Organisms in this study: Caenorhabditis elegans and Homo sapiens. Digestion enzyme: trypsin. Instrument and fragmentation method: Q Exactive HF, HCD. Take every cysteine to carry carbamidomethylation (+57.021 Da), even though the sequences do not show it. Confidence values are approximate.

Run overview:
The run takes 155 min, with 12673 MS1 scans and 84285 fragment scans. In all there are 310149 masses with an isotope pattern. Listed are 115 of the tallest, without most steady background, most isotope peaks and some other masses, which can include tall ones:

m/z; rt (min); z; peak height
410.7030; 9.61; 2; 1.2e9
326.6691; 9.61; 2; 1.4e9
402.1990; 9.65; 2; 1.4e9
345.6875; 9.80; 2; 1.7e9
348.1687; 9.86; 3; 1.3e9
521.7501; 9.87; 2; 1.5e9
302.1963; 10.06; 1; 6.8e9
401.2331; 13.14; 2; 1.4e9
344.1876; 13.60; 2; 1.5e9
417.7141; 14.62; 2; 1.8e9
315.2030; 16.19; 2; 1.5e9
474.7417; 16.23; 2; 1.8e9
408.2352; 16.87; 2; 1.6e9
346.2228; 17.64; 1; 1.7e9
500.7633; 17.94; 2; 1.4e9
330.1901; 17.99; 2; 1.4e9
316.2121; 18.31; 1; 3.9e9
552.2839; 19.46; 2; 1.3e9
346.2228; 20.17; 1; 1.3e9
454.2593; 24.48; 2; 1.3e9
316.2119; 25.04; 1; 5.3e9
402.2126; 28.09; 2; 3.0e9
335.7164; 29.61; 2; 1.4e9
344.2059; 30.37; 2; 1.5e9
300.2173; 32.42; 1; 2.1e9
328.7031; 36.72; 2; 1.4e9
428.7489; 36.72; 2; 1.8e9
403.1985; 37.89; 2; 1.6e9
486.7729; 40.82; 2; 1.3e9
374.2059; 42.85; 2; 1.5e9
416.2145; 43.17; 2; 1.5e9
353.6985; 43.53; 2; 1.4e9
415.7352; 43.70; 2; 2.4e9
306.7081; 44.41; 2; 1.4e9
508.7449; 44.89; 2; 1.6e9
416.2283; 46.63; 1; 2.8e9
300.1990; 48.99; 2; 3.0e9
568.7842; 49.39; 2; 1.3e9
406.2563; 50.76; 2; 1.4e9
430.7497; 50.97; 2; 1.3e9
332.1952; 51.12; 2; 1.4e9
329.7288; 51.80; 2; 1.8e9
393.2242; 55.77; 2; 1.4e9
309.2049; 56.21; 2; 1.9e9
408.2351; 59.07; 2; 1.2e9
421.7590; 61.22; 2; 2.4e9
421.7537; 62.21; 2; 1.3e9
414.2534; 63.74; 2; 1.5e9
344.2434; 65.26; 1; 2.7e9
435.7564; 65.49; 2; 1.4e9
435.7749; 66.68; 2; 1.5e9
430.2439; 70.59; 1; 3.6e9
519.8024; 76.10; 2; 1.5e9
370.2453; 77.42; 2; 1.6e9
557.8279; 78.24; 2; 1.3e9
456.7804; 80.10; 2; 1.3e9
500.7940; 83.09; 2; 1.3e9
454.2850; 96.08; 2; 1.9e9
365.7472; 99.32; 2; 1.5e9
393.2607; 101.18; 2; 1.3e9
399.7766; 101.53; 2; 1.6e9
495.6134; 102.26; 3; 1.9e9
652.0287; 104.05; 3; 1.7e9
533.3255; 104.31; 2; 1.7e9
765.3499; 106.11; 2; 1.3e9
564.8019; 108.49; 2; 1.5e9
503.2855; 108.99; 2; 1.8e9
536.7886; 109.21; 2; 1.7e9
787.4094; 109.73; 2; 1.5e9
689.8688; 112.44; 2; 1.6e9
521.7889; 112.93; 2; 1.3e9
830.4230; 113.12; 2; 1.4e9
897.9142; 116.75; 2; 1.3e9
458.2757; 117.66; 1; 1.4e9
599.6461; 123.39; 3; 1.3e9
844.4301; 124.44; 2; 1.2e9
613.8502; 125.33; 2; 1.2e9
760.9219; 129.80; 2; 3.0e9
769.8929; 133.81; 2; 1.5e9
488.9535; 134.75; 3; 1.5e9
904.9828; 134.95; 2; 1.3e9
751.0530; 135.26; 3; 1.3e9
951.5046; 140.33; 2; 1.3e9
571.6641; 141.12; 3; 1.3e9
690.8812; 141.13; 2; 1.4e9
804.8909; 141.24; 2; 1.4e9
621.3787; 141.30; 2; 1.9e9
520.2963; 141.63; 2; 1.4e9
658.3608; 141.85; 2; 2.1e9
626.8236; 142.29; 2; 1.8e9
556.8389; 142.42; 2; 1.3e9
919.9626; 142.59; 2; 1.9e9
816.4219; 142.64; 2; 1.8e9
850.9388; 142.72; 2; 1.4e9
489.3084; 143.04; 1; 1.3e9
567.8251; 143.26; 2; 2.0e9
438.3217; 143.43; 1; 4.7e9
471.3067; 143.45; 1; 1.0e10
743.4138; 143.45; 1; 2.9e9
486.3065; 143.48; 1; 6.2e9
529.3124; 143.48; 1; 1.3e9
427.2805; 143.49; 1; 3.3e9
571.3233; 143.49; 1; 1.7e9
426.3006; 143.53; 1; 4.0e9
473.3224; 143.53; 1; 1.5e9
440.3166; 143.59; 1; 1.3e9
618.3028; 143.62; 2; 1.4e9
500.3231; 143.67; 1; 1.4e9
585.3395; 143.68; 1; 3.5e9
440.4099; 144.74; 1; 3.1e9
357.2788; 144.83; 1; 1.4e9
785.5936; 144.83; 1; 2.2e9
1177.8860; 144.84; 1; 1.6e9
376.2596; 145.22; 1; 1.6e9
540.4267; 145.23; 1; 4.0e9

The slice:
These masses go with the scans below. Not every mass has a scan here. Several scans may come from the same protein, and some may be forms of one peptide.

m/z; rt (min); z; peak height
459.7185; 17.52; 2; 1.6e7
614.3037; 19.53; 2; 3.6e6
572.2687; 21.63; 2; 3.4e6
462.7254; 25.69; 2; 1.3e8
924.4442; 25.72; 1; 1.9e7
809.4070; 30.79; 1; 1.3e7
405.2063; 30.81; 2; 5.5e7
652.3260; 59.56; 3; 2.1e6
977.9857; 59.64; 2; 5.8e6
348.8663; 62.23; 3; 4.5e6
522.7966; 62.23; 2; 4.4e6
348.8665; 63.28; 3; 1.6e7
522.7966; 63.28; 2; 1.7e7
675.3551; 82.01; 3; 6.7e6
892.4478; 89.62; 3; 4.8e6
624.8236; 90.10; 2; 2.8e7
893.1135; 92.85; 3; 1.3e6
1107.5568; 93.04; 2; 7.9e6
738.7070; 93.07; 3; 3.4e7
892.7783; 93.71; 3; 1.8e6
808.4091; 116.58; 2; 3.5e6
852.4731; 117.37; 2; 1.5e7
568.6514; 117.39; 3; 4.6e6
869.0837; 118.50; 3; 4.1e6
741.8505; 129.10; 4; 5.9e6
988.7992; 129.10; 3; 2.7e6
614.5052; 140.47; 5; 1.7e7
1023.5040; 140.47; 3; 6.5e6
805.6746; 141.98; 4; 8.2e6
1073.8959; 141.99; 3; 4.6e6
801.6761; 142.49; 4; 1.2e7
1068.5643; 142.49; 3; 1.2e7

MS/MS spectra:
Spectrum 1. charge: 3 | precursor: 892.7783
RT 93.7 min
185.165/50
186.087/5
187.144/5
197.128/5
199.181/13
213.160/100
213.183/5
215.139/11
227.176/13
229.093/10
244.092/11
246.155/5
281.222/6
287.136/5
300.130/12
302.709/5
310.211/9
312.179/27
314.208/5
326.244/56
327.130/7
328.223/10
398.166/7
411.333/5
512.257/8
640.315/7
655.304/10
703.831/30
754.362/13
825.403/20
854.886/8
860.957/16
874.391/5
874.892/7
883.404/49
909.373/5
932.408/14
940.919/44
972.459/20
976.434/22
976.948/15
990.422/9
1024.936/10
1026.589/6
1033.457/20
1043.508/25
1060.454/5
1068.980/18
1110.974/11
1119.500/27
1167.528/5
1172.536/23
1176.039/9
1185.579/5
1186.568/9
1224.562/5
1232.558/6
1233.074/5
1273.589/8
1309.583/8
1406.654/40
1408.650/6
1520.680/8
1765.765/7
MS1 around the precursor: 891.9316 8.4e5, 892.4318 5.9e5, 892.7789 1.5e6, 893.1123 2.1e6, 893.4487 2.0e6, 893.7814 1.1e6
Peak labels:
185.165 a2
186.087 AN internal
187.144 LT-CO internal
197.128 LT-H2O internal
199.181 LL-CO internal
213.160 b2
215.139 LT internal
227.176 LL internal
244.092 AN[Deamidated]G internal
287.136 TAN internal
310.211 LLT-H2O internal
312.179 y2
326.244 b3
328.223 LLT internal
512.257 y4
640.315 y5
655.304 y11(2+)
703.831 y12(2+)
754.362 y6
825.403 y7
854.886 y15(2+)
874.391 y16-H2O(2+)
874.892 y16-NH3(2+)
883.404 y16(2+)
932.408 y17-NH3(2+)
940.919 y17(2+)
972.459 y8
976.434 y18(2+)
1024.936 y19-NH3(2+)
1033.457 y19(2+)
1043.508 y9
1060.454 y20-NH3(2+)
1068.980 y20(2+)
1110.974 y21-NH3(2+)
1119.500 y21(2+)
1167.528 y22-NH3(2+)
1172.536 y10
1176.039 y22(2+)
1273.589 y24-NH3(2+)
1406.654 y12
1520.680 y13
Match: LVLLTANAN[Deamidated]GSTNPHEAFANQAEHR
Est. probability: 0.99
Competing matches: -
Source protein: Major sperm protein (CELE_F53B6.4, Q9XVN1)

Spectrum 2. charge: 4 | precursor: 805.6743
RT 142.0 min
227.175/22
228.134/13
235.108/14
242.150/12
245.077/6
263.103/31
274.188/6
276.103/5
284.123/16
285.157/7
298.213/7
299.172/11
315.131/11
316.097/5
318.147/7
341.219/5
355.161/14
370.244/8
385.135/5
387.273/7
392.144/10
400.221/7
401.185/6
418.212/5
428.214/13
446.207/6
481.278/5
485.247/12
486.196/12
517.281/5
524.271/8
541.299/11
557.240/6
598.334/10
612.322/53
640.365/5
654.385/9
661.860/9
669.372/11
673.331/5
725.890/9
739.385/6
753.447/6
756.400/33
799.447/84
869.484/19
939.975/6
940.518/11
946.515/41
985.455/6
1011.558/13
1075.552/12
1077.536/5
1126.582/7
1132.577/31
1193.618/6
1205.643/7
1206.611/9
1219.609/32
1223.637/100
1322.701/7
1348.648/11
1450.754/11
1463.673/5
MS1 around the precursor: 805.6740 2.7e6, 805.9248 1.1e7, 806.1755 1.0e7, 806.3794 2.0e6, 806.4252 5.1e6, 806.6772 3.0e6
Peak labels:
227.175 b2
228.134 NL internal
242.150 LQ internal
276.103 QM[Oxidation] internal
284.123 PDA internal
298.213 b3
299.172 GIGA internal
315.131 AEN internal
318.147 M[Oxidation]GI internal
341.219 IGAV internal
355.161 PDAA internal
428.214 IAEN internal
446.207 LQM[Oxidation]G internal
485.247 y4
524.271 b5-NH3
541.299 b5
598.334 y5
612.322 y12(2+)
654.385 b6
661.860 y13(2+)
669.372 y6
725.890 y15(2+)
739.385 y7-NH3
753.447 b7
756.400 y7
869.484 y8
939.975 y19-NH3(2+)
940.518 y9
1011.558 y10
1126.582 y11
1193.618 b12-H2O
1205.643 y12-H2O
1206.611 y12-NH3
1223.637 y12
1322.701 y13
1450.754 y15
Match: IIAENLVDNGATLQM[Oxidation]GIGAVPDAALSALSNHK
Est. probability: 0.99
Competing matches: -
Source protein: Acetyl-CoA hydrolase (acer-1, Q18599)

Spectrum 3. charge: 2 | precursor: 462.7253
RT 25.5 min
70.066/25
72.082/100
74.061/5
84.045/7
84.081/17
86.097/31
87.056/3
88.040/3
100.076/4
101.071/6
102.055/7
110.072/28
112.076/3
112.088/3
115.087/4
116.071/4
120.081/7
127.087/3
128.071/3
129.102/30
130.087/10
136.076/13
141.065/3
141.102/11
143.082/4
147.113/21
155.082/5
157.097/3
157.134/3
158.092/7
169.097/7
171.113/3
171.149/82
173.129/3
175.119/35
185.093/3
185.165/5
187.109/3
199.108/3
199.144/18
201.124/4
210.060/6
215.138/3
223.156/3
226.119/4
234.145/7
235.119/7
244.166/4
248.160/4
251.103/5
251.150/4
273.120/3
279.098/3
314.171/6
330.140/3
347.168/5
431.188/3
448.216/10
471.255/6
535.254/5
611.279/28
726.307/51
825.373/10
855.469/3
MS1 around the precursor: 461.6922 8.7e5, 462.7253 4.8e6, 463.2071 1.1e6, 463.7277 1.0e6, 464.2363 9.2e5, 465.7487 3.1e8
Peak labels:
72.082 imm(V)
74.061 imm(T)
88.040 imm(D)
112.088 imm(R-NH3)
136.076 imm(Y)
158.092 y1-NH3
171.149 a2
175.119 y1
199.144 b2
251.103 DY-CO internal
273.120 y2-NH3
279.098 DY internal
314.171 b3
330.140 y3-NH3
347.168 y3
431.188 y4-NH3
448.216 y4
611.279 y5
726.307 y6
825.373 y7
Match: VVDYTGDR
Est. probability: 0.99
Competing matches: -
Source protein: Protein disulfide-isomerase 2 (pdi-2, Q17770)

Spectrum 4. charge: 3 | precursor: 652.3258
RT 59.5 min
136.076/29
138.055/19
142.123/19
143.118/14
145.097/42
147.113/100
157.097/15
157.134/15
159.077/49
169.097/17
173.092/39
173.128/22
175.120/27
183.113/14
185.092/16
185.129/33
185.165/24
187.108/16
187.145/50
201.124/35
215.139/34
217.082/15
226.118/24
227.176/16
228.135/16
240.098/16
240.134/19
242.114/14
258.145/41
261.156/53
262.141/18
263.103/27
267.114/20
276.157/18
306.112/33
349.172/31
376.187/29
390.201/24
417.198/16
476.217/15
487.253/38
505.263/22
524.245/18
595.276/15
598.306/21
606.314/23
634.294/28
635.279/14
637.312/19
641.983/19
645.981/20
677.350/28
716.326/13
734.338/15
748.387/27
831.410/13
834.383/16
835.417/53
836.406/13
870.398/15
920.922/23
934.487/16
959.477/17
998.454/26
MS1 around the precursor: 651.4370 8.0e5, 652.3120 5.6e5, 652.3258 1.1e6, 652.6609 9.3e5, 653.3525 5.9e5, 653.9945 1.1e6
Peak labels:
145.097 a2
147.113 y1
173.092 b2
240.134 VSA-H2O internal
258.145 VSA internal
262.141 y2
349.172 y3
487.253 y5-H2O
505.263 y5
606.314 y6
677.350 y7
716.326 b8-H2O
734.338 b8
748.387 y8
835.417 y9
934.487 y10
Match: TATTSGSQVSTVSAATGVSDK
Est. probability: 0.99
Competing matches: -
Source protein: Major sperm protein (CELE_F53B6.4, Q9XVN1)

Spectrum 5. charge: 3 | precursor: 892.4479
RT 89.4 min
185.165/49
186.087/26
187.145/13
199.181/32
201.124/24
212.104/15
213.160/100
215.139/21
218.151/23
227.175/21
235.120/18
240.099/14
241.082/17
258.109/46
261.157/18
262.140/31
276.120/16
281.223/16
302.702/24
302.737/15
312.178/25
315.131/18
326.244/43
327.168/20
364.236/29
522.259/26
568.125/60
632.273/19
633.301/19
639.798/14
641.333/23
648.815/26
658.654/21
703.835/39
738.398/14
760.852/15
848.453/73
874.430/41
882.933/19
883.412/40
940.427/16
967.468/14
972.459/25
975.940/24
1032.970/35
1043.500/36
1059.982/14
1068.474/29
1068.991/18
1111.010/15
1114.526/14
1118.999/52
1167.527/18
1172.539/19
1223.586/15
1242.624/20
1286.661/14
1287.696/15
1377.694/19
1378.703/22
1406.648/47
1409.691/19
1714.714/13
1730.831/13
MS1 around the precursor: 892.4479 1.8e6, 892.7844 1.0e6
Relative to scan 1, this peptide measures about 0.99 Da lighter. The peaks in common include that scan's b3, y2, y8, y9, y10, y12, y12(2+) and y16(2+). Moved by the same mass, divided by the ion's charge: scan 1's y17(2+) to 940.427, y18(2+) to 975.940, y19(2+) to 1032.970, y20(2+) to 1068.474, y21(2+) to 1118.999.
Peak labels:
185.165 a2
213.160 b2
312.178 y2
326.244 b3
522.259 y9(2+)
703.835 y12(2+)
760.852 y13(2+)
883.412 y16(2+)
940.427 y17(2+)
972.459 y8
975.940 y18(2+)
1032.970 y19(2+)
1043.500 y9
1059.982 y20-NH3(2+)
1068.474 y20(2+)
1118.999 y21(2+)
1172.539 y10
1223.586 y23-NH3(2+)
1406.648 y12
Match: LVLLTANANGSTNPHEAFANQAEHR
Est. probability: 0.99
Competing matches: -
Source protein: Major sperm protein (CELE_F53B6.4, Q9XVN1)

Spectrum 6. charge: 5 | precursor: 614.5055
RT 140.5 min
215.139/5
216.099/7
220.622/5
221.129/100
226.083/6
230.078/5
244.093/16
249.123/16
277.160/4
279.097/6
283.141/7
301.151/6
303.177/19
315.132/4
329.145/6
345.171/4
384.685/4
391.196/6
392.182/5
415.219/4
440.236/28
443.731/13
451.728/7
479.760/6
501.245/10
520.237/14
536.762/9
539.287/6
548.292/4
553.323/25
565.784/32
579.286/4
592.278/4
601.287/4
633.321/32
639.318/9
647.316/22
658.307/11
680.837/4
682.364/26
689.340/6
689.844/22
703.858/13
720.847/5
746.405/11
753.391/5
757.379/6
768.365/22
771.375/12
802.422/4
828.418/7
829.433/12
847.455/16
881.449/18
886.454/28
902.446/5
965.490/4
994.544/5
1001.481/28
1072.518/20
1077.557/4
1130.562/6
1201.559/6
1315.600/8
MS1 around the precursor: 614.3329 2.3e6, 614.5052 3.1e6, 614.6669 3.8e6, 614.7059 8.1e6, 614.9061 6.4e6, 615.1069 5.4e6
Peak labels:
216.099 NE-CO internal
220.622 y3(2+)
221.129 a2
226.083 NE-H2O internal
230.078 GDG internal
244.093 NE internal
249.123 b2
279.097 DY internal
303.177 y2
315.132 NEA internal
329.145 GDGV internal
392.182 IDY internal
415.219 y6(2+)
440.236 y3
443.731 y7(2+)
501.245 y8(2+)
536.762 y9(2+)
553.323 y4
592.278 y10-H2O(2+)
601.287 y10(2+)
658.307 y11(2+)
680.837 b13-H2O(2+)
682.364 y5
689.844 b13(2+)
771.375 b14(2+)
829.433 y6
886.454 y7
1001.481 y8
1072.518 y9
1201.559 y10
1315.600 y11
Match: TFGDGVIHVSHIDYLVNEADGFELHQR
Est. probability: 0.99
Competing matches: -
Source protein: Acetyl-CoA hydrolase (acer-1, Q18599)

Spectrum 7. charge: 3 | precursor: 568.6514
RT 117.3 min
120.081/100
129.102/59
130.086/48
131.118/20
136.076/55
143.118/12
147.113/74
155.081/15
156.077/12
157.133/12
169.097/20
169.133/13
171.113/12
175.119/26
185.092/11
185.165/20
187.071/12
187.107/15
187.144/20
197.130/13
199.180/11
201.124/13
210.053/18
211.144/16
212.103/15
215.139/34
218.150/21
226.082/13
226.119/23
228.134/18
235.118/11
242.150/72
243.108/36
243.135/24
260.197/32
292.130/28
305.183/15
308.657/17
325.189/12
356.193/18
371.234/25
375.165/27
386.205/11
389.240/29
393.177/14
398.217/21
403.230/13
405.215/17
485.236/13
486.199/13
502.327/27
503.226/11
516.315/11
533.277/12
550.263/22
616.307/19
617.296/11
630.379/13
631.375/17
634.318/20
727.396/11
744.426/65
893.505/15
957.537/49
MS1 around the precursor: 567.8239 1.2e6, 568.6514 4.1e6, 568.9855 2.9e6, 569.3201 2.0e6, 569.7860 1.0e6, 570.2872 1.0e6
Peak labels:
129.102 y1-H2O
130.086 y1-NH3
136.076 imm(Y)
147.113 y1
228.134 LGG internal
242.150 b2
260.197 y2
356.193 NQI internal
371.234 y3-H2O
375.165 YQT-H2O internal
389.240 y3
393.177 YQT internal
405.215 b3
485.236 NQIE internal
502.327 y4
533.277 b4
616.307 b5-H2O
617.296 b5-NH3
630.379 y5
634.318 b5
727.396 y6-NH3
744.426 y6
957.537 y9
Match: LQYQTLGGVNQIELK
Est. probability: 0.99
Competing matches: -
Source protein: Major sperm protein (CELE_F53B6.4, Q9XVN1)

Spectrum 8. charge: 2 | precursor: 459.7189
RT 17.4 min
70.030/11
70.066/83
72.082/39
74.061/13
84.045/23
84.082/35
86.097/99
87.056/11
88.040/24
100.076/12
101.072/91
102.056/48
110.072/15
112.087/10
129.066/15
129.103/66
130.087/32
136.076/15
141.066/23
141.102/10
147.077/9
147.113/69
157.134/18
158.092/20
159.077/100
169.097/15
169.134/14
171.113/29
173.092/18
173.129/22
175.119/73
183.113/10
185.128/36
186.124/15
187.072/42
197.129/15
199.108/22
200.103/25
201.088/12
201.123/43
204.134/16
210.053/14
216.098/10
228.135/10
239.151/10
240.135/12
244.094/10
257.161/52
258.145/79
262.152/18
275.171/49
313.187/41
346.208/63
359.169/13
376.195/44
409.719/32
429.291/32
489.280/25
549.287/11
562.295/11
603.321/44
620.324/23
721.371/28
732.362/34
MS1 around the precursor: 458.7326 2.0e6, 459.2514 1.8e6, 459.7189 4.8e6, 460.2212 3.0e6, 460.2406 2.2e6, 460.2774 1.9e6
Peak labels: none made
Match: unknown

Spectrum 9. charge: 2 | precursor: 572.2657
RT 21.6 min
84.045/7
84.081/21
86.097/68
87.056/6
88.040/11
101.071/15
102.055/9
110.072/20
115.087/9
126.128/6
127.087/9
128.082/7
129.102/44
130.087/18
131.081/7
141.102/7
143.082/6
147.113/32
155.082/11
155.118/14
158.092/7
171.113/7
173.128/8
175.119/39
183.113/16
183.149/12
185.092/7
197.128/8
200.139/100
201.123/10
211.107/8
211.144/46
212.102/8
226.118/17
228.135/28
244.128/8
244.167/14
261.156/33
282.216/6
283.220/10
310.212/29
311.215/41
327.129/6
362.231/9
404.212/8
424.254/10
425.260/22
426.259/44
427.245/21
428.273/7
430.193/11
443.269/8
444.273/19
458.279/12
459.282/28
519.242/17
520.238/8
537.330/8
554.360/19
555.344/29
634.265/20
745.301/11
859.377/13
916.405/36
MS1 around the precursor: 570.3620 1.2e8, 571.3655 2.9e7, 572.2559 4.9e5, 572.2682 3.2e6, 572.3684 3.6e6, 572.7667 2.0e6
Peak labels:
84.045 imm(E-H2O)
84.081 imm(K-NH3)
86.097 imm(L/I)
87.056 a1
88.040 imm(D)
101.071 imm(Q)
102.055 imm(E)
129.102 y1-H2O
130.087 y1-NH3
147.113 y1
200.139 a2
211.107 b2-NH3
228.135 b2
404.212 y3
430.193 y7(2+)
519.242 y4
634.265 y5
745.301 y6-NH3
859.377 y7
916.405 y8
Match: NIGPQN[Deamidated]DQEK
Est. probability: 0.90
Competing matches: -
Source protein: Acetyl-CoA hydrolase (acer-1, Q18599)

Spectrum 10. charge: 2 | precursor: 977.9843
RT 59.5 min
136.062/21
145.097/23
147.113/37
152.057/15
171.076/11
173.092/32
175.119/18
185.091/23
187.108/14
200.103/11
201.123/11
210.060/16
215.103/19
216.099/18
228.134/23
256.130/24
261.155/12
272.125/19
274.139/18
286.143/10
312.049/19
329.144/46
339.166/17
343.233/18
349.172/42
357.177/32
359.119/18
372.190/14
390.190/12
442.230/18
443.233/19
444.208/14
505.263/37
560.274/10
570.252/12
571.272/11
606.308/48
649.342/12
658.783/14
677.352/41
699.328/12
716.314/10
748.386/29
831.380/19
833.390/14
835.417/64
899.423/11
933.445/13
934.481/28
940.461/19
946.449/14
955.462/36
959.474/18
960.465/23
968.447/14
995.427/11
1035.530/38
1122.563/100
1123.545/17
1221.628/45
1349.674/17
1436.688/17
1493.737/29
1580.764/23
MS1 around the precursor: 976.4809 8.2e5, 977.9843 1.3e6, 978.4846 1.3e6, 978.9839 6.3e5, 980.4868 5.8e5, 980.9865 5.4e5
Same neutral mass as scan 4, at another charge and at about the same time. Shared peaks include that scan's y1, y3, y5, y6, y7, y8, y9 and y10.
Peak labels:
145.097 a2
147.113 y1
173.092 b2
187.108 VS internal
201.123 TV internal
216.099 SQ internal
228.134 QV internal
256.130 b3-H2O
274.139 b3
349.172 y3
357.177 b4-H2O
372.190 GSQV internal
444.208 b5-H2O
505.263 y5
606.308 y6
677.352 y7
716.314 b8-H2O
748.386 y8
833.390 b9
835.417 y9
934.481 y10
1035.530 y11
1122.563 y12
1221.628 y13
1493.737 y16
1580.764 y17
Match: TATTSGSQVSTVSAATGVSDK
Est. probability: 0.99
Competing matches: -
Source protein: Major sperm protein (CELE_F53B6.4, Q9XVN1)

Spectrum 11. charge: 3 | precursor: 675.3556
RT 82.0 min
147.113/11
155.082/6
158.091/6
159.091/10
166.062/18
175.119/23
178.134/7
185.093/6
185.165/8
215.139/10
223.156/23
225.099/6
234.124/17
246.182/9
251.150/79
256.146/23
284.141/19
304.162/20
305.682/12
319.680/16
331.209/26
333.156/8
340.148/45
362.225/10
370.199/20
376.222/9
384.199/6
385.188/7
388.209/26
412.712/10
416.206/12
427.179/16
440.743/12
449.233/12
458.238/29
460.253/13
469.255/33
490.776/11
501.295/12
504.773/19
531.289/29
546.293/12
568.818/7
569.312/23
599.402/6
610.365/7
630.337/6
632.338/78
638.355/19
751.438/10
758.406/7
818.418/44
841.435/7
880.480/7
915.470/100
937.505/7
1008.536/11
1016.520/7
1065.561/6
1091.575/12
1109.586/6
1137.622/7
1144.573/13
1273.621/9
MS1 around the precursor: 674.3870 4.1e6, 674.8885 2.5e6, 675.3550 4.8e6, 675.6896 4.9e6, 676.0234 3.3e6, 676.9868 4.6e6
Peak labels:
158.091 y1-NH3
159.091 imm(W)
175.119 y1
223.156 a2
251.150 b2
256.146 PW-CO internal
284.141 PW internal
319.680 b5(2+)
331.209 y3
370.199 b3-H2O
376.222 b6(2+)
385.188 TPW internal
388.209 b3
440.743 b7(2+)
449.233 y8-H2O(2+)
458.238 y8(2+)
460.253 y4
469.255 b8(2+)
501.295 b4
504.773 b9(2+)
531.289 y5
546.293 b10-H2O(2+)
632.338 y6
638.355 b5
751.438 b6
818.418 y7
880.480 b7
915.470 y8
937.505 b8
1008.536 b9
1016.520 y9
1091.575 b10-H2O
1109.586 b10
1144.573 y11
1273.621 y12
Match: LHHLHLEGATPWTAEGVR
Est. probability: 0.99
Competing matches: -
Source protein: Acetyl-CoA hydrolase (acer-1, Q18599)

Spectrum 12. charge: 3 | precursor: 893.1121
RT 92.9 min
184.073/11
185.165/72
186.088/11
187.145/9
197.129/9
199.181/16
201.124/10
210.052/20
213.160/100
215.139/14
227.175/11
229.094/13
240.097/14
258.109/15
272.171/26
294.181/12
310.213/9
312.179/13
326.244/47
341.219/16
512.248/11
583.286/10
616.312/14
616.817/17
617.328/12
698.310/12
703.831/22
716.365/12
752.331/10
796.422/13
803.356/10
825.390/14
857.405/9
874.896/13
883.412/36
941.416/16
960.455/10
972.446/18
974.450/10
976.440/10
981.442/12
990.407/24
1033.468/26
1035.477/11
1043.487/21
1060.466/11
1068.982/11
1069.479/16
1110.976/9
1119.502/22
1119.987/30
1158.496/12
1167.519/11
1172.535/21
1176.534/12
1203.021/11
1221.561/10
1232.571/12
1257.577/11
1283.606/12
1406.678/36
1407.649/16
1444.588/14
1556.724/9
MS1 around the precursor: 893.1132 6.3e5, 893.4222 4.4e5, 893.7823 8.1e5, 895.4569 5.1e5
Peak labels:
185.165 a2
186.088 AN internal
187.145 LT-CO internal
197.129 LT-H2O internal
199.181 LL-CO internal
213.160 b2
215.139 LT internal
227.175 LL internal
312.179 y2
326.244 b3
512.248 y4
703.831 y12(2+)
752.331 y13-NH3(2+)
825.390 y7
874.896 y16-NH3(2+)
883.412 y16(2+)
972.446 y8
976.440 y18(2+)
1033.468 y19(2+)
1043.487 y9
1060.466 y20-NH3(2+)
1068.982 y20(2+)
1069.479 y20(2+) isotope
1110.976 y21-NH3(2+)
1119.502 y21(2+)
1167.519 y22-NH3(2+)
1172.535 y10
1232.571 y23(2+)
1406.678 y12
Match: LVLLTANAN[Deamidated]GSTNPHEAFANQAEHR isolated at M+1
Est. probability: 0.85
Competing matches: -
Source protein: Major sperm protein (CELE_F53B6.4, Q9XVN1)

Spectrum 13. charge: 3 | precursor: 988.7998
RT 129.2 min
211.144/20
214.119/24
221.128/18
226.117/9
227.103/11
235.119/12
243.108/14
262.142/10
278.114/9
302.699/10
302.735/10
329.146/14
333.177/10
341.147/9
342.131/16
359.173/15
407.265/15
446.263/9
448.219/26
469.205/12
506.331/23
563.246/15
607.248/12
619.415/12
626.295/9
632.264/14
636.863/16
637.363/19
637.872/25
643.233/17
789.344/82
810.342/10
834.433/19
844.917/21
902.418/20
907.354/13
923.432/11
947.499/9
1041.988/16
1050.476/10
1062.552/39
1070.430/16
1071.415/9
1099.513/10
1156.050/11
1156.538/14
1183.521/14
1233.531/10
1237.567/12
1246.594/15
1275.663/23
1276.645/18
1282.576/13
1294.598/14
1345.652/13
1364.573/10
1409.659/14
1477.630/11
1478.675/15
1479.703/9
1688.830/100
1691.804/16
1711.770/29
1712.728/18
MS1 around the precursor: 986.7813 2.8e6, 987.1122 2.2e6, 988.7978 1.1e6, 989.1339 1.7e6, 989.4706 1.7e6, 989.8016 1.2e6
Peak labels:
221.128 a2
262.142 y2
342.131 PED internal
359.173 b3-H2O
448.219 y3
563.246 y4
643.233 PEDWD internal
789.344 y6
902.418 y7
1041.988 y18(2+)
1099.513 y19(2+)
1156.050 y20(2+)
1233.531 y10
1237.567 y21(2+)
1294.598 y22(2+)
1364.573 y11
1409.659 b24(2+)
1477.630 y12
1711.770 y14
Match: FTQNYLDGSVKPHLMSEDIPEDWDK
Est. probability: 0.99
Competing matches: -
Source protein: Protein disulfide-isomerase 2 (pdi-2, Q17770)

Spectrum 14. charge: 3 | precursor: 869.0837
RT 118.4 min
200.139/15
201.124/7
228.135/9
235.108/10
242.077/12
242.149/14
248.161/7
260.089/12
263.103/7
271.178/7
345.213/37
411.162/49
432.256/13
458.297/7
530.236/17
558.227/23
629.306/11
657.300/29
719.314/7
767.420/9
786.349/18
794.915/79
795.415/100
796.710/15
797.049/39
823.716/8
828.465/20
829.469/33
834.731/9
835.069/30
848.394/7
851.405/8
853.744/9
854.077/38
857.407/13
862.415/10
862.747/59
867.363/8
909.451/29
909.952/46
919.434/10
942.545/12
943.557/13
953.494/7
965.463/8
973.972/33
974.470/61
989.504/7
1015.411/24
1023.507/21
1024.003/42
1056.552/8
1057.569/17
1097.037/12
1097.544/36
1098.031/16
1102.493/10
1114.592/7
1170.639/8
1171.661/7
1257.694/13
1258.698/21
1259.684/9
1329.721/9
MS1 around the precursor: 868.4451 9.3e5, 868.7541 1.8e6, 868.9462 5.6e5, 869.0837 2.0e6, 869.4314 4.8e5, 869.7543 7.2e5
Peak labels: none made
Match: unassigned

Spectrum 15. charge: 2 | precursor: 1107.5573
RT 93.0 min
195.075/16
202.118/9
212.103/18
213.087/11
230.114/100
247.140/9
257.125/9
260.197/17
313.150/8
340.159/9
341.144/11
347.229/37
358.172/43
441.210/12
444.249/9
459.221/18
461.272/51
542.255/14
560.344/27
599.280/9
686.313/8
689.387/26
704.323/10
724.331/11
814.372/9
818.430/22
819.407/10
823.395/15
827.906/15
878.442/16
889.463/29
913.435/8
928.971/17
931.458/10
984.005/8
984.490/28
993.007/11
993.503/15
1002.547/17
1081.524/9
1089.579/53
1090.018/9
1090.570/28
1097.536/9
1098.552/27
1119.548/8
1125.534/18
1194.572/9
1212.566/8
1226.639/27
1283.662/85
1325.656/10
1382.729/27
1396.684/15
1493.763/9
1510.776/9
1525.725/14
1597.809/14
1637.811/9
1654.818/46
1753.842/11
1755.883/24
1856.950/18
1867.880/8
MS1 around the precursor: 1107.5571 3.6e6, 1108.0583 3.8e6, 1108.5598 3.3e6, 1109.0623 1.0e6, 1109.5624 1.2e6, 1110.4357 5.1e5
Peak labels:
202.118 a2
212.103 b2-H2O
213.087 b2-NH3
230.114 b2
257.125 QQ internal
260.197 y2
340.159 b3-H2O
341.144 b3-NH3
347.229 y3
358.172 b3
441.210 b4-H2O
444.249 y4-NH3
459.221 b4
461.272 y4
542.255 b5-H2O
560.344 y5
599.280 b6-H2O
686.313 b7-H2O
689.387 y6
704.323 b7
814.372 b8-H2O
818.430 y7
819.407 y16-NH3(2+)
878.442 y17(2+)
889.463 y8
913.435 b9-H2O
928.971 y18(2+)
931.458 b9
984.005 y19-H2O(2+)
984.490 y19-NH3(2+)
993.007 y19(2+)
993.503 y19(2+) isotope
1002.547 y9
1089.579 y10
1097.536 a11
1098.552 prec-H2O(2+)
1125.534 b11
1212.566 b12
1226.639 y11
1283.662 y12
1325.656 b13
1382.729 y13
1396.684 b14
1493.763 y14-NH3
1510.776 y14
1525.725 b15
1597.809 y15
1637.811 y16-NH3
1753.842 b17
1755.883 y17
1856.950 y18
1867.880 b18
Match: TQQTTGSQVGHSLAEEVNSIK
Est. probability: 0.99
Competing matches: -
Source protein: Major sperm protein (CELE_F53B6.4, Q9XVN1)

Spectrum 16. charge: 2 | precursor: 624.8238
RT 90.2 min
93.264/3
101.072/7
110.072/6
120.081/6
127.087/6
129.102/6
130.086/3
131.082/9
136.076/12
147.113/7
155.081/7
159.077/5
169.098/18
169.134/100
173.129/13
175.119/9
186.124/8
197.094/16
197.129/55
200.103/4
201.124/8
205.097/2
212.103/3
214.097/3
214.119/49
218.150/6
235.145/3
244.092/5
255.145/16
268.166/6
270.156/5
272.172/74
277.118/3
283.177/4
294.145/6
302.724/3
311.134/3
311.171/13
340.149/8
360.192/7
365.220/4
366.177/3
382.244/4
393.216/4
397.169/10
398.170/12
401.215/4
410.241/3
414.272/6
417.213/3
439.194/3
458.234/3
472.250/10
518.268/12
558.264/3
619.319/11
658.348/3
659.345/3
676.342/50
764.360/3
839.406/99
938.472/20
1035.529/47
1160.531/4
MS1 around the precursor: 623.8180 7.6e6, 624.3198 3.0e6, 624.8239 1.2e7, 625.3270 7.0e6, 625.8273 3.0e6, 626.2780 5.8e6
Peak labels:
120.081 imm(F)
136.076 imm(Y)
169.134 PV-CO internal
175.119 y1
186.124 a2
197.094 b2-NH3
197.129 PV internal
205.097 GF internal
212.103 NP internal
214.119 b2
255.145 y2-NH3
272.172 y2
283.177 a3
294.145 b3-NH3
311.171 b3
360.192 PVY internal
382.244 a4
393.216 b4-NH3
401.215 y3
410.241 b4
417.213 PVYG internal
439.194 YGFA internal
472.250 y4
518.268 y9(2+)
619.319 y5
676.342 y6
839.406 y7
938.472 y8
1035.529 y9
Match: VNPVYGFAEPR
Est. probability: 0.99
Competing matches: -
Source protein: Major sperm protein (CELE_F53B6.4, Q9XVN1)

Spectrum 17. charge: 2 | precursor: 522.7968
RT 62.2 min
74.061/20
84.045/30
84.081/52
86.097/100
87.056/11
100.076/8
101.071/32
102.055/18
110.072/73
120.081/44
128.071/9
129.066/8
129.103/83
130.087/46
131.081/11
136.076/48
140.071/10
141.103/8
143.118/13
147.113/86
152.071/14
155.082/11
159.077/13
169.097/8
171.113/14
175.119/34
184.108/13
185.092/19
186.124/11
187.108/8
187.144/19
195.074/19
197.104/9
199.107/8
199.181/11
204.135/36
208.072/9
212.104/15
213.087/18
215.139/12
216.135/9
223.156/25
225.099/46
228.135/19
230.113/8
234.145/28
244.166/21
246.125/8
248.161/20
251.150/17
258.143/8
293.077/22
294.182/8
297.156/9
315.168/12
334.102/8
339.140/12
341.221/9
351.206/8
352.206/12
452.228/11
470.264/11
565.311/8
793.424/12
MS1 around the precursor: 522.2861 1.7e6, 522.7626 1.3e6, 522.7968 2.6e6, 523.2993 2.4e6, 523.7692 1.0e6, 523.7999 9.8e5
Peak labels:
84.081 imm(K-NH3)
86.097 imm(L/I)
87.056 imm(N)
110.072 imm(H)
120.081 imm(F)
129.103 y1-H2O
130.087 y1-NH3
147.113 y1
197.104 a2
216.135 y2-H2O
225.099 b2
234.145 y2
339.140 b3
341.221 NLL internal
452.228 b4
565.311 b5
Match: SHNLLFVSK
Est. probability: 0.99
Competing matches: -
Source protein: Protein disulfide-isomerase 2 (pdi-2, Q17770)

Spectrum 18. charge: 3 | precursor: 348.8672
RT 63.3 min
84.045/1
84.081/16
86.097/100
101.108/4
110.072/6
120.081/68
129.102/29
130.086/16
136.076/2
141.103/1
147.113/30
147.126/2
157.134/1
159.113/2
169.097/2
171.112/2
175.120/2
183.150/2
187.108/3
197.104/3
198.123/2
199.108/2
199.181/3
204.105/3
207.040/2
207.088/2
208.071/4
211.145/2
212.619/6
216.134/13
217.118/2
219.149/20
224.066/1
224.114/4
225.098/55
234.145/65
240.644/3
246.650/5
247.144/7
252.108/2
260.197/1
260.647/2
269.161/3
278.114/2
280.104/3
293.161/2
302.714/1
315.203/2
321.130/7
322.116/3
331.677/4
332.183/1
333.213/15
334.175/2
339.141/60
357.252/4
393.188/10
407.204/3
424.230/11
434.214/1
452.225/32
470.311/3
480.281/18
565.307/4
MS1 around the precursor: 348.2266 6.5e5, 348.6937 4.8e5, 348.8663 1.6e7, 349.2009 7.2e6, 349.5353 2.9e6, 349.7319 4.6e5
The same neutral mass as scan 17, in a different charge state. Recurring here: scan 17's b2, b3, b4, b5, y1 and y2.
Peak labels:
84.081 imm(K-NH3)
86.097 imm(L/I)
101.108 imm(K)
110.072 imm(H)
120.081 imm(F)
129.102 y1-H2O
130.086 y1-NH3
147.113 y1
159.113 VS-CO internal
169.097 VS-H2O internal
187.108 VS internal
197.104 a2
207.088 b2-H2O
216.134 y2-H2O
217.118 y2-NH3
219.149 FV-CO internal
224.114 HN-CO internal
225.098 b2
234.145 y2
240.644 y4(2+)
247.144 FV internal
252.108 HN internal
315.203 y3-H2O
321.130 b3-H2O
322.116 b3-NH3
333.213 y3
334.175 FVS internal
339.141 b3
424.230 a4
434.214 b4-H2O
452.225 b4
480.281 y4
565.307 b5
Match: SHNLLFVSK
Est. probability: 0.99
Competing matches: -
Source protein: Protein disulfide-isomerase 2 (pdi-2, Q17770)

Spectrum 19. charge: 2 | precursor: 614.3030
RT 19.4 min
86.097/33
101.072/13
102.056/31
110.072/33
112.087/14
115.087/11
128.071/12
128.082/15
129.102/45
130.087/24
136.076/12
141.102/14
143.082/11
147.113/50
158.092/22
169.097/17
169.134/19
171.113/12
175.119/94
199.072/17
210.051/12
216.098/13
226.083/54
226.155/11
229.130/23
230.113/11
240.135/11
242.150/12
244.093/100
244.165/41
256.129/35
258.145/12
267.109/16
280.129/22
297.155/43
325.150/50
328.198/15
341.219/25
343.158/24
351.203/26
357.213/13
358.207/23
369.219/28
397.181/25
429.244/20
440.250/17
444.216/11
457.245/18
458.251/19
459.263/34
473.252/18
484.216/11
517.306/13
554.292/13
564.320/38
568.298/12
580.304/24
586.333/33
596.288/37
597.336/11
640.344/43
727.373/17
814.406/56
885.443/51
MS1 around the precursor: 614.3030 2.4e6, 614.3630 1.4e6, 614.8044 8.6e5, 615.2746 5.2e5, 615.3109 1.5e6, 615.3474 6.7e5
Peak labels:
102.056 a1
129.102 y1-H2O
130.087 y1-NH3
147.113 y1
216.098 a2
226.083 b2-H2O
226.155 y2-H2O
240.135 VAS-H2O internal
244.093 b2
244.165 y2
258.145 VAS internal
325.150 b3-H2O
343.158 b3
358.207 y3
397.181 PNAN internal
429.244 y4
640.344 y6
727.373 y7
814.406 y8
885.443 y9
Match: ENVASSPNANPK
Est. probability: 0.99
Competing matches: -
Source protein: Zinc finger protein ztf-7 (ztf-7, Q20448)

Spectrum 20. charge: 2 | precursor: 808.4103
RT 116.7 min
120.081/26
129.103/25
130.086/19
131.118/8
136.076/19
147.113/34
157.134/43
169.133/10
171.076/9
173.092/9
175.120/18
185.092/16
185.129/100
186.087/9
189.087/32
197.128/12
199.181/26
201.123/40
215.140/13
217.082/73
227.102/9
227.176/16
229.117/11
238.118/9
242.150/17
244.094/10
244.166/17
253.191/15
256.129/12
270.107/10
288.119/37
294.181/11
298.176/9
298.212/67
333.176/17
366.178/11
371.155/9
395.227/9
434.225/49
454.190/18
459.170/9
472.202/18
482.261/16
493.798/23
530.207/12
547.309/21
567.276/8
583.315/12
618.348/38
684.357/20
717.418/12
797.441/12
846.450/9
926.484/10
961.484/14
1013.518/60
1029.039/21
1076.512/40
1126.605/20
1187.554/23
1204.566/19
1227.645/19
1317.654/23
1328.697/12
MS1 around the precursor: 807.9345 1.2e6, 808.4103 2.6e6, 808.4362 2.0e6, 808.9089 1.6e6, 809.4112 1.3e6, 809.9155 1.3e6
Peak labels:
120.081 imm(F)
129.103 y1-H2O
130.086 y1-NH3
147.113 y1
189.087 a2
217.082 b2
270.107 b3-H2O
288.119 b3
294.181 y2
371.155 b4-H2O
395.227 y3
472.202 b5-H2O
482.261 y4
583.315 y5
684.357 y6
797.441 y7
926.484 y8
1013.518 y9
1126.605 y10
1227.645 y11
1328.697 y12
Match: SEATTISELTTSTFK
Est. probability: 0.99
Competing matches: -
Source protein: Uncharacterized protein (CELE_Y57G11C.14, O18238)

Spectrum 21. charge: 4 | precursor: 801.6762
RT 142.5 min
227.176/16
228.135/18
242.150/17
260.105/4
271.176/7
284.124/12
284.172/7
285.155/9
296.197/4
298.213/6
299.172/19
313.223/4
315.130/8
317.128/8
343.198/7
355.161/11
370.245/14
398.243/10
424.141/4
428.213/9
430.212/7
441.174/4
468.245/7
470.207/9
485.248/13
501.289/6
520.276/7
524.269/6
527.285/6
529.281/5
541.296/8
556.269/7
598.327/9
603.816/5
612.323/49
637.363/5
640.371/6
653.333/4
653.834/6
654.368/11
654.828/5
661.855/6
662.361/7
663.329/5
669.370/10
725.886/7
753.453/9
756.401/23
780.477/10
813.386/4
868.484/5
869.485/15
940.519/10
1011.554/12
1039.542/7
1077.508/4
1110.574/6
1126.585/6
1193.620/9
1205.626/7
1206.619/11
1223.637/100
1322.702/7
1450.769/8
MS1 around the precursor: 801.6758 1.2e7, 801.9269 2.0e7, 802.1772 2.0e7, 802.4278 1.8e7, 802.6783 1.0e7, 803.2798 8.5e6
Relative to scan 2, the neutral mass is about 15.99 Da lighter. Shared peaks include that scan's y10, y11, y12, y12(2+), y13, y13(2+), y15 and y15(2+).
Peak labels:
227.176 b2
228.135 NL internal
242.150 LQ internal
260.105 QM internal
284.124 PDA internal
284.172 y2
298.213 b3
299.172 GIGA internal
315.130 AEN internal
317.128 QMG internal
343.198 TLQ internal
355.161 PDAA internal
428.213 IAEN internal
430.212 LQMG internal
468.245 PDAAL internal
485.248 y4
524.269 b5-NH3
541.296 b5
598.327 y5
603.816 y12-NH3(2+)
612.323 y12(2+)
637.363 b6-NH3
653.333 y13-NH3(2+)
653.834 y13-NH3(2+) isotope
661.855 y13(2+)
662.361 y13(2+) isotope
669.370 y6
725.886 y15(2+)
753.453 b7
756.401 y7
868.484 b8
869.485 y8
940.519 y9
1011.554 y10
1039.542 b10
1110.574 b11
1126.585 y11
1193.620 b12-H2O
1205.626 y12-H2O
1206.619 y12-NH3
1223.637 y12
1322.702 y13
1450.769 y15
Match: IIAENLVDNGATLQMGIGAVPDAALSALSNHK
Est. probability: 0.99
Competing matches: -
Source protein: Acetyl-CoA hydrolase (acer-1, Q18599)

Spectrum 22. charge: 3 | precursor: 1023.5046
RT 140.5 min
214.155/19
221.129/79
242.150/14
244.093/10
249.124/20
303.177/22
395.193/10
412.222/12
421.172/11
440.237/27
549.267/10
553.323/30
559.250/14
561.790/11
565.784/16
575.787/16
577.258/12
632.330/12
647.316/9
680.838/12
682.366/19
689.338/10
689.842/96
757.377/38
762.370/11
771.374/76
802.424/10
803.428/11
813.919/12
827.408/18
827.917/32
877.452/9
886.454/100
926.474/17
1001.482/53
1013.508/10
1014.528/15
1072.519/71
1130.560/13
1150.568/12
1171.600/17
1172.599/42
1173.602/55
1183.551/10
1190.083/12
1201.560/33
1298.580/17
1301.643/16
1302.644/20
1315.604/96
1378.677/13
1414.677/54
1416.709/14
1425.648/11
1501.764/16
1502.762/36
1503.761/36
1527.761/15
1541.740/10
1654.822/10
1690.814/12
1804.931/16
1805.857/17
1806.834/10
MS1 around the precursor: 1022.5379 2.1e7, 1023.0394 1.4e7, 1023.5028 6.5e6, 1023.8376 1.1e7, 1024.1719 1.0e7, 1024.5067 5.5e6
Same neutral mass as scan 6, at another charge and at about the same time. Shared peaks include that scan's y3, y4, y5, y7, y8, y9, y10 and y11.
Peak labels:
221.129 a2
244.093 NE internal
249.124 b2
303.177 y2
421.172 b4
440.237 y3
549.267 a6
553.323 y4
559.250 b6-H2O
575.787 b11(2+)
577.258 b6
632.330 b12(2+)
680.838 b13-H2O(2+)
682.366 y5
689.842 b13(2+)
762.370 b14-H2O(2+)
771.374 b14(2+)
827.408 b8
827.917 b15(2+)
877.452 b16(2+)
886.454 y7
926.474 b9
1001.482 y8
1013.508 b10
1072.519 y9
1150.568 b11
1183.551 y10-H2O
1190.083 y20(2+)
1201.560 y10
1298.580 y11-NH3
1315.604 y11
1378.677 b13
1414.677 y12
1527.761 y13
1541.740 b14
1654.822 b15
1690.814 y14
1805.857 y15
Match: TFGDGVIHVSHIDYLVNEADGFELHQR
Est. probability: 0.99
Competing matches: -
Source protein: Acetyl-CoA hydrolase (acer-1, Q18599)

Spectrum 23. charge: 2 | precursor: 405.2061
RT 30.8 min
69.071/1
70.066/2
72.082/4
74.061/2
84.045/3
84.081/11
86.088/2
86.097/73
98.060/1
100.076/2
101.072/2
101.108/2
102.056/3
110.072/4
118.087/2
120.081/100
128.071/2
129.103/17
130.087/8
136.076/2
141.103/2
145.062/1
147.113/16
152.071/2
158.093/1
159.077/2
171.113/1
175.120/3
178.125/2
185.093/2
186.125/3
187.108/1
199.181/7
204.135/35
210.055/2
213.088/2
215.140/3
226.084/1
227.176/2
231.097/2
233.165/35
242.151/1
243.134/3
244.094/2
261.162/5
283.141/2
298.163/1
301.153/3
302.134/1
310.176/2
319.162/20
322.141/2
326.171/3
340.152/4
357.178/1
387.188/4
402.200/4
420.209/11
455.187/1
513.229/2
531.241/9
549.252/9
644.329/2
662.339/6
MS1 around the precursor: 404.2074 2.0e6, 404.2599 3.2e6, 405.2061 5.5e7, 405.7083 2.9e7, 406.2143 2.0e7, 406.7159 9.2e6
Peak labels:
74.061 imm(T)
84.045 imm(E-H2O)
84.081 imm(K-NH3)
86.097 imm(L/I)
101.108 imm(K)
102.056 imm(E)
120.081 imm(F)
129.103 y1-H2O
130.087 y1-NH3
147.113 y1
186.125 y2-H2O
187.108 y2-NH3
204.135 y2
213.088 ET-H2O internal
215.140 LE-CO internal
231.097 ET internal
233.165 a2
243.134 LE internal
261.162 b2
301.153 y3-H2O
302.134 y3-NH3
319.162 y3
402.200 y4-H2O
420.209 y4
531.241 y5-H2O
549.252 y5
644.329 y6-H2O
662.339 y6
Match: FLETN[Deamidated]GK
Est. probability: 0.99
Competing matches: -
Source protein: Protein disulfide-isomerase 2 (pdi-2, Q17770)

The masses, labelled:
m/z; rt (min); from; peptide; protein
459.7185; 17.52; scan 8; unknown; -
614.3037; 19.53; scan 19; ENVASSPNANPK; ztf-7
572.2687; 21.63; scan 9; NIGPQN[Deamidated]DQEK; acer-1
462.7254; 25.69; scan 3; VVDYTGDR; pdi-2
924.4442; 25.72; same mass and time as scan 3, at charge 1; VVDYTGDR; pdi-2
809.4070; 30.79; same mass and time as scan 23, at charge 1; FLETN[Deamidated]GK; pdi-2
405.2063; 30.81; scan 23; FLETN[Deamidated]GK; pdi-2
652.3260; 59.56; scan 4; TATTSGSQVSTVSAATGVSDK; Major sperm protein (Q9XVN1)
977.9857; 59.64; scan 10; TATTSGSQVSTVSAATGVSDK; Major sperm protein (Q9XVN1)
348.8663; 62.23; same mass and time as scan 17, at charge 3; SHNLLFVSK; pdi-2
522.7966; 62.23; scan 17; SHNLLFVSK; pdi-2
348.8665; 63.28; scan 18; SHNLLFVSK; pdi-2
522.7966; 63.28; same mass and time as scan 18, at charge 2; SHNLLFVSK; pdi-2
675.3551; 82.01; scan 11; LHHLHLEGATPWTAEGVR; acer-1
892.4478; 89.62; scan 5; LVLLTANANGSTNPHEAFANQAEHR; Major sperm protein (Q9XVN1)
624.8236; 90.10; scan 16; VNPVYGFAEPR; Major sperm protein (Q9XVN1)
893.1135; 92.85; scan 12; LVLLTANAN[Deamidated]GSTNPHEAFANQAEHR isolated at M+1; Major sperm protein (Q9XVN1)
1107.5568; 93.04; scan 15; TQQTTGSQVGHSLAEEVNSIK; Major sperm protein (Q9XVN1)
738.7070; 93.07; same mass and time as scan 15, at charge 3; TQQTTGSQVGHSLAEEVNSIK; Major sperm protein (Q9XVN1)
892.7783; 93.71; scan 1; LVLLTANAN[Deamidated]GSTNPHEAFANQAEHR; Major sperm protein (Q9XVN1)
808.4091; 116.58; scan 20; SEATTISELTTSTFK; Uncharacterized protein (O18238)
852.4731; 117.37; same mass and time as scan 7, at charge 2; LQYQTLGGVNQIELK; Major sperm protein (Q9XVN1)
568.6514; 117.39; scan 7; LQYQTLGGVNQIELK; Major sperm protein (Q9XVN1)
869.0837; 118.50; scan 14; unknown; -
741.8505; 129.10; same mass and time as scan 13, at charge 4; FTQNYLDGSVKPHLMSEDIPEDWDK; pdi-2
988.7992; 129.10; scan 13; FTQNYLDGSVKPHLMSEDIPEDWDK; pdi-2
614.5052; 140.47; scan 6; TFGDGVIHVSHIDYLVNEADGFELHQR; acer-1
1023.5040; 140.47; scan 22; TFGDGVIHVSHIDYLVNEADGFELHQR; acer-1
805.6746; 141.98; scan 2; IIAENLVDNGATLQM[Oxidation]GIGAVPDAALSALSNHK; acer-1
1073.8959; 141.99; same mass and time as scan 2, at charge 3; IIAENLVDNGATLQM[Oxidation]GIGAVPDAALSALSNHK; acer-1
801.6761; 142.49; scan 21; IIAENLVDNGATLQMGIGAVPDAALSALSNHK; acer-1
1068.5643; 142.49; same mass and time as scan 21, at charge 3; IIAENLVDNGATLQMGIGAVPDAALSALSNHK; acer-1

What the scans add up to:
- Scans 1, 4, 5, 7, 10, 12, 15 and 16: 5 peptides of Major sperm protein (CELE_F53B6.4, Q9XVN1). These scans cover residues 146-166, 212-232, 244-258, 279-289 and 308-332 of its 342 residues.
- Scans 2, 6, 9, 11, 21 and 22: 4 peptides of Acetyl-CoA hydrolase (acer-1, Q18599). These scans cover residues 86-103, 193-229 and 234-265 of its 471 residues.
- Scans 3, 13, 17, 18 and 23: 4 peptides of Protein disulfide-isomerase 2 (pdi-2, Q17770). These scans cover residues 251-259, 338-362, 449-456 and 464-470 of its 493 residues.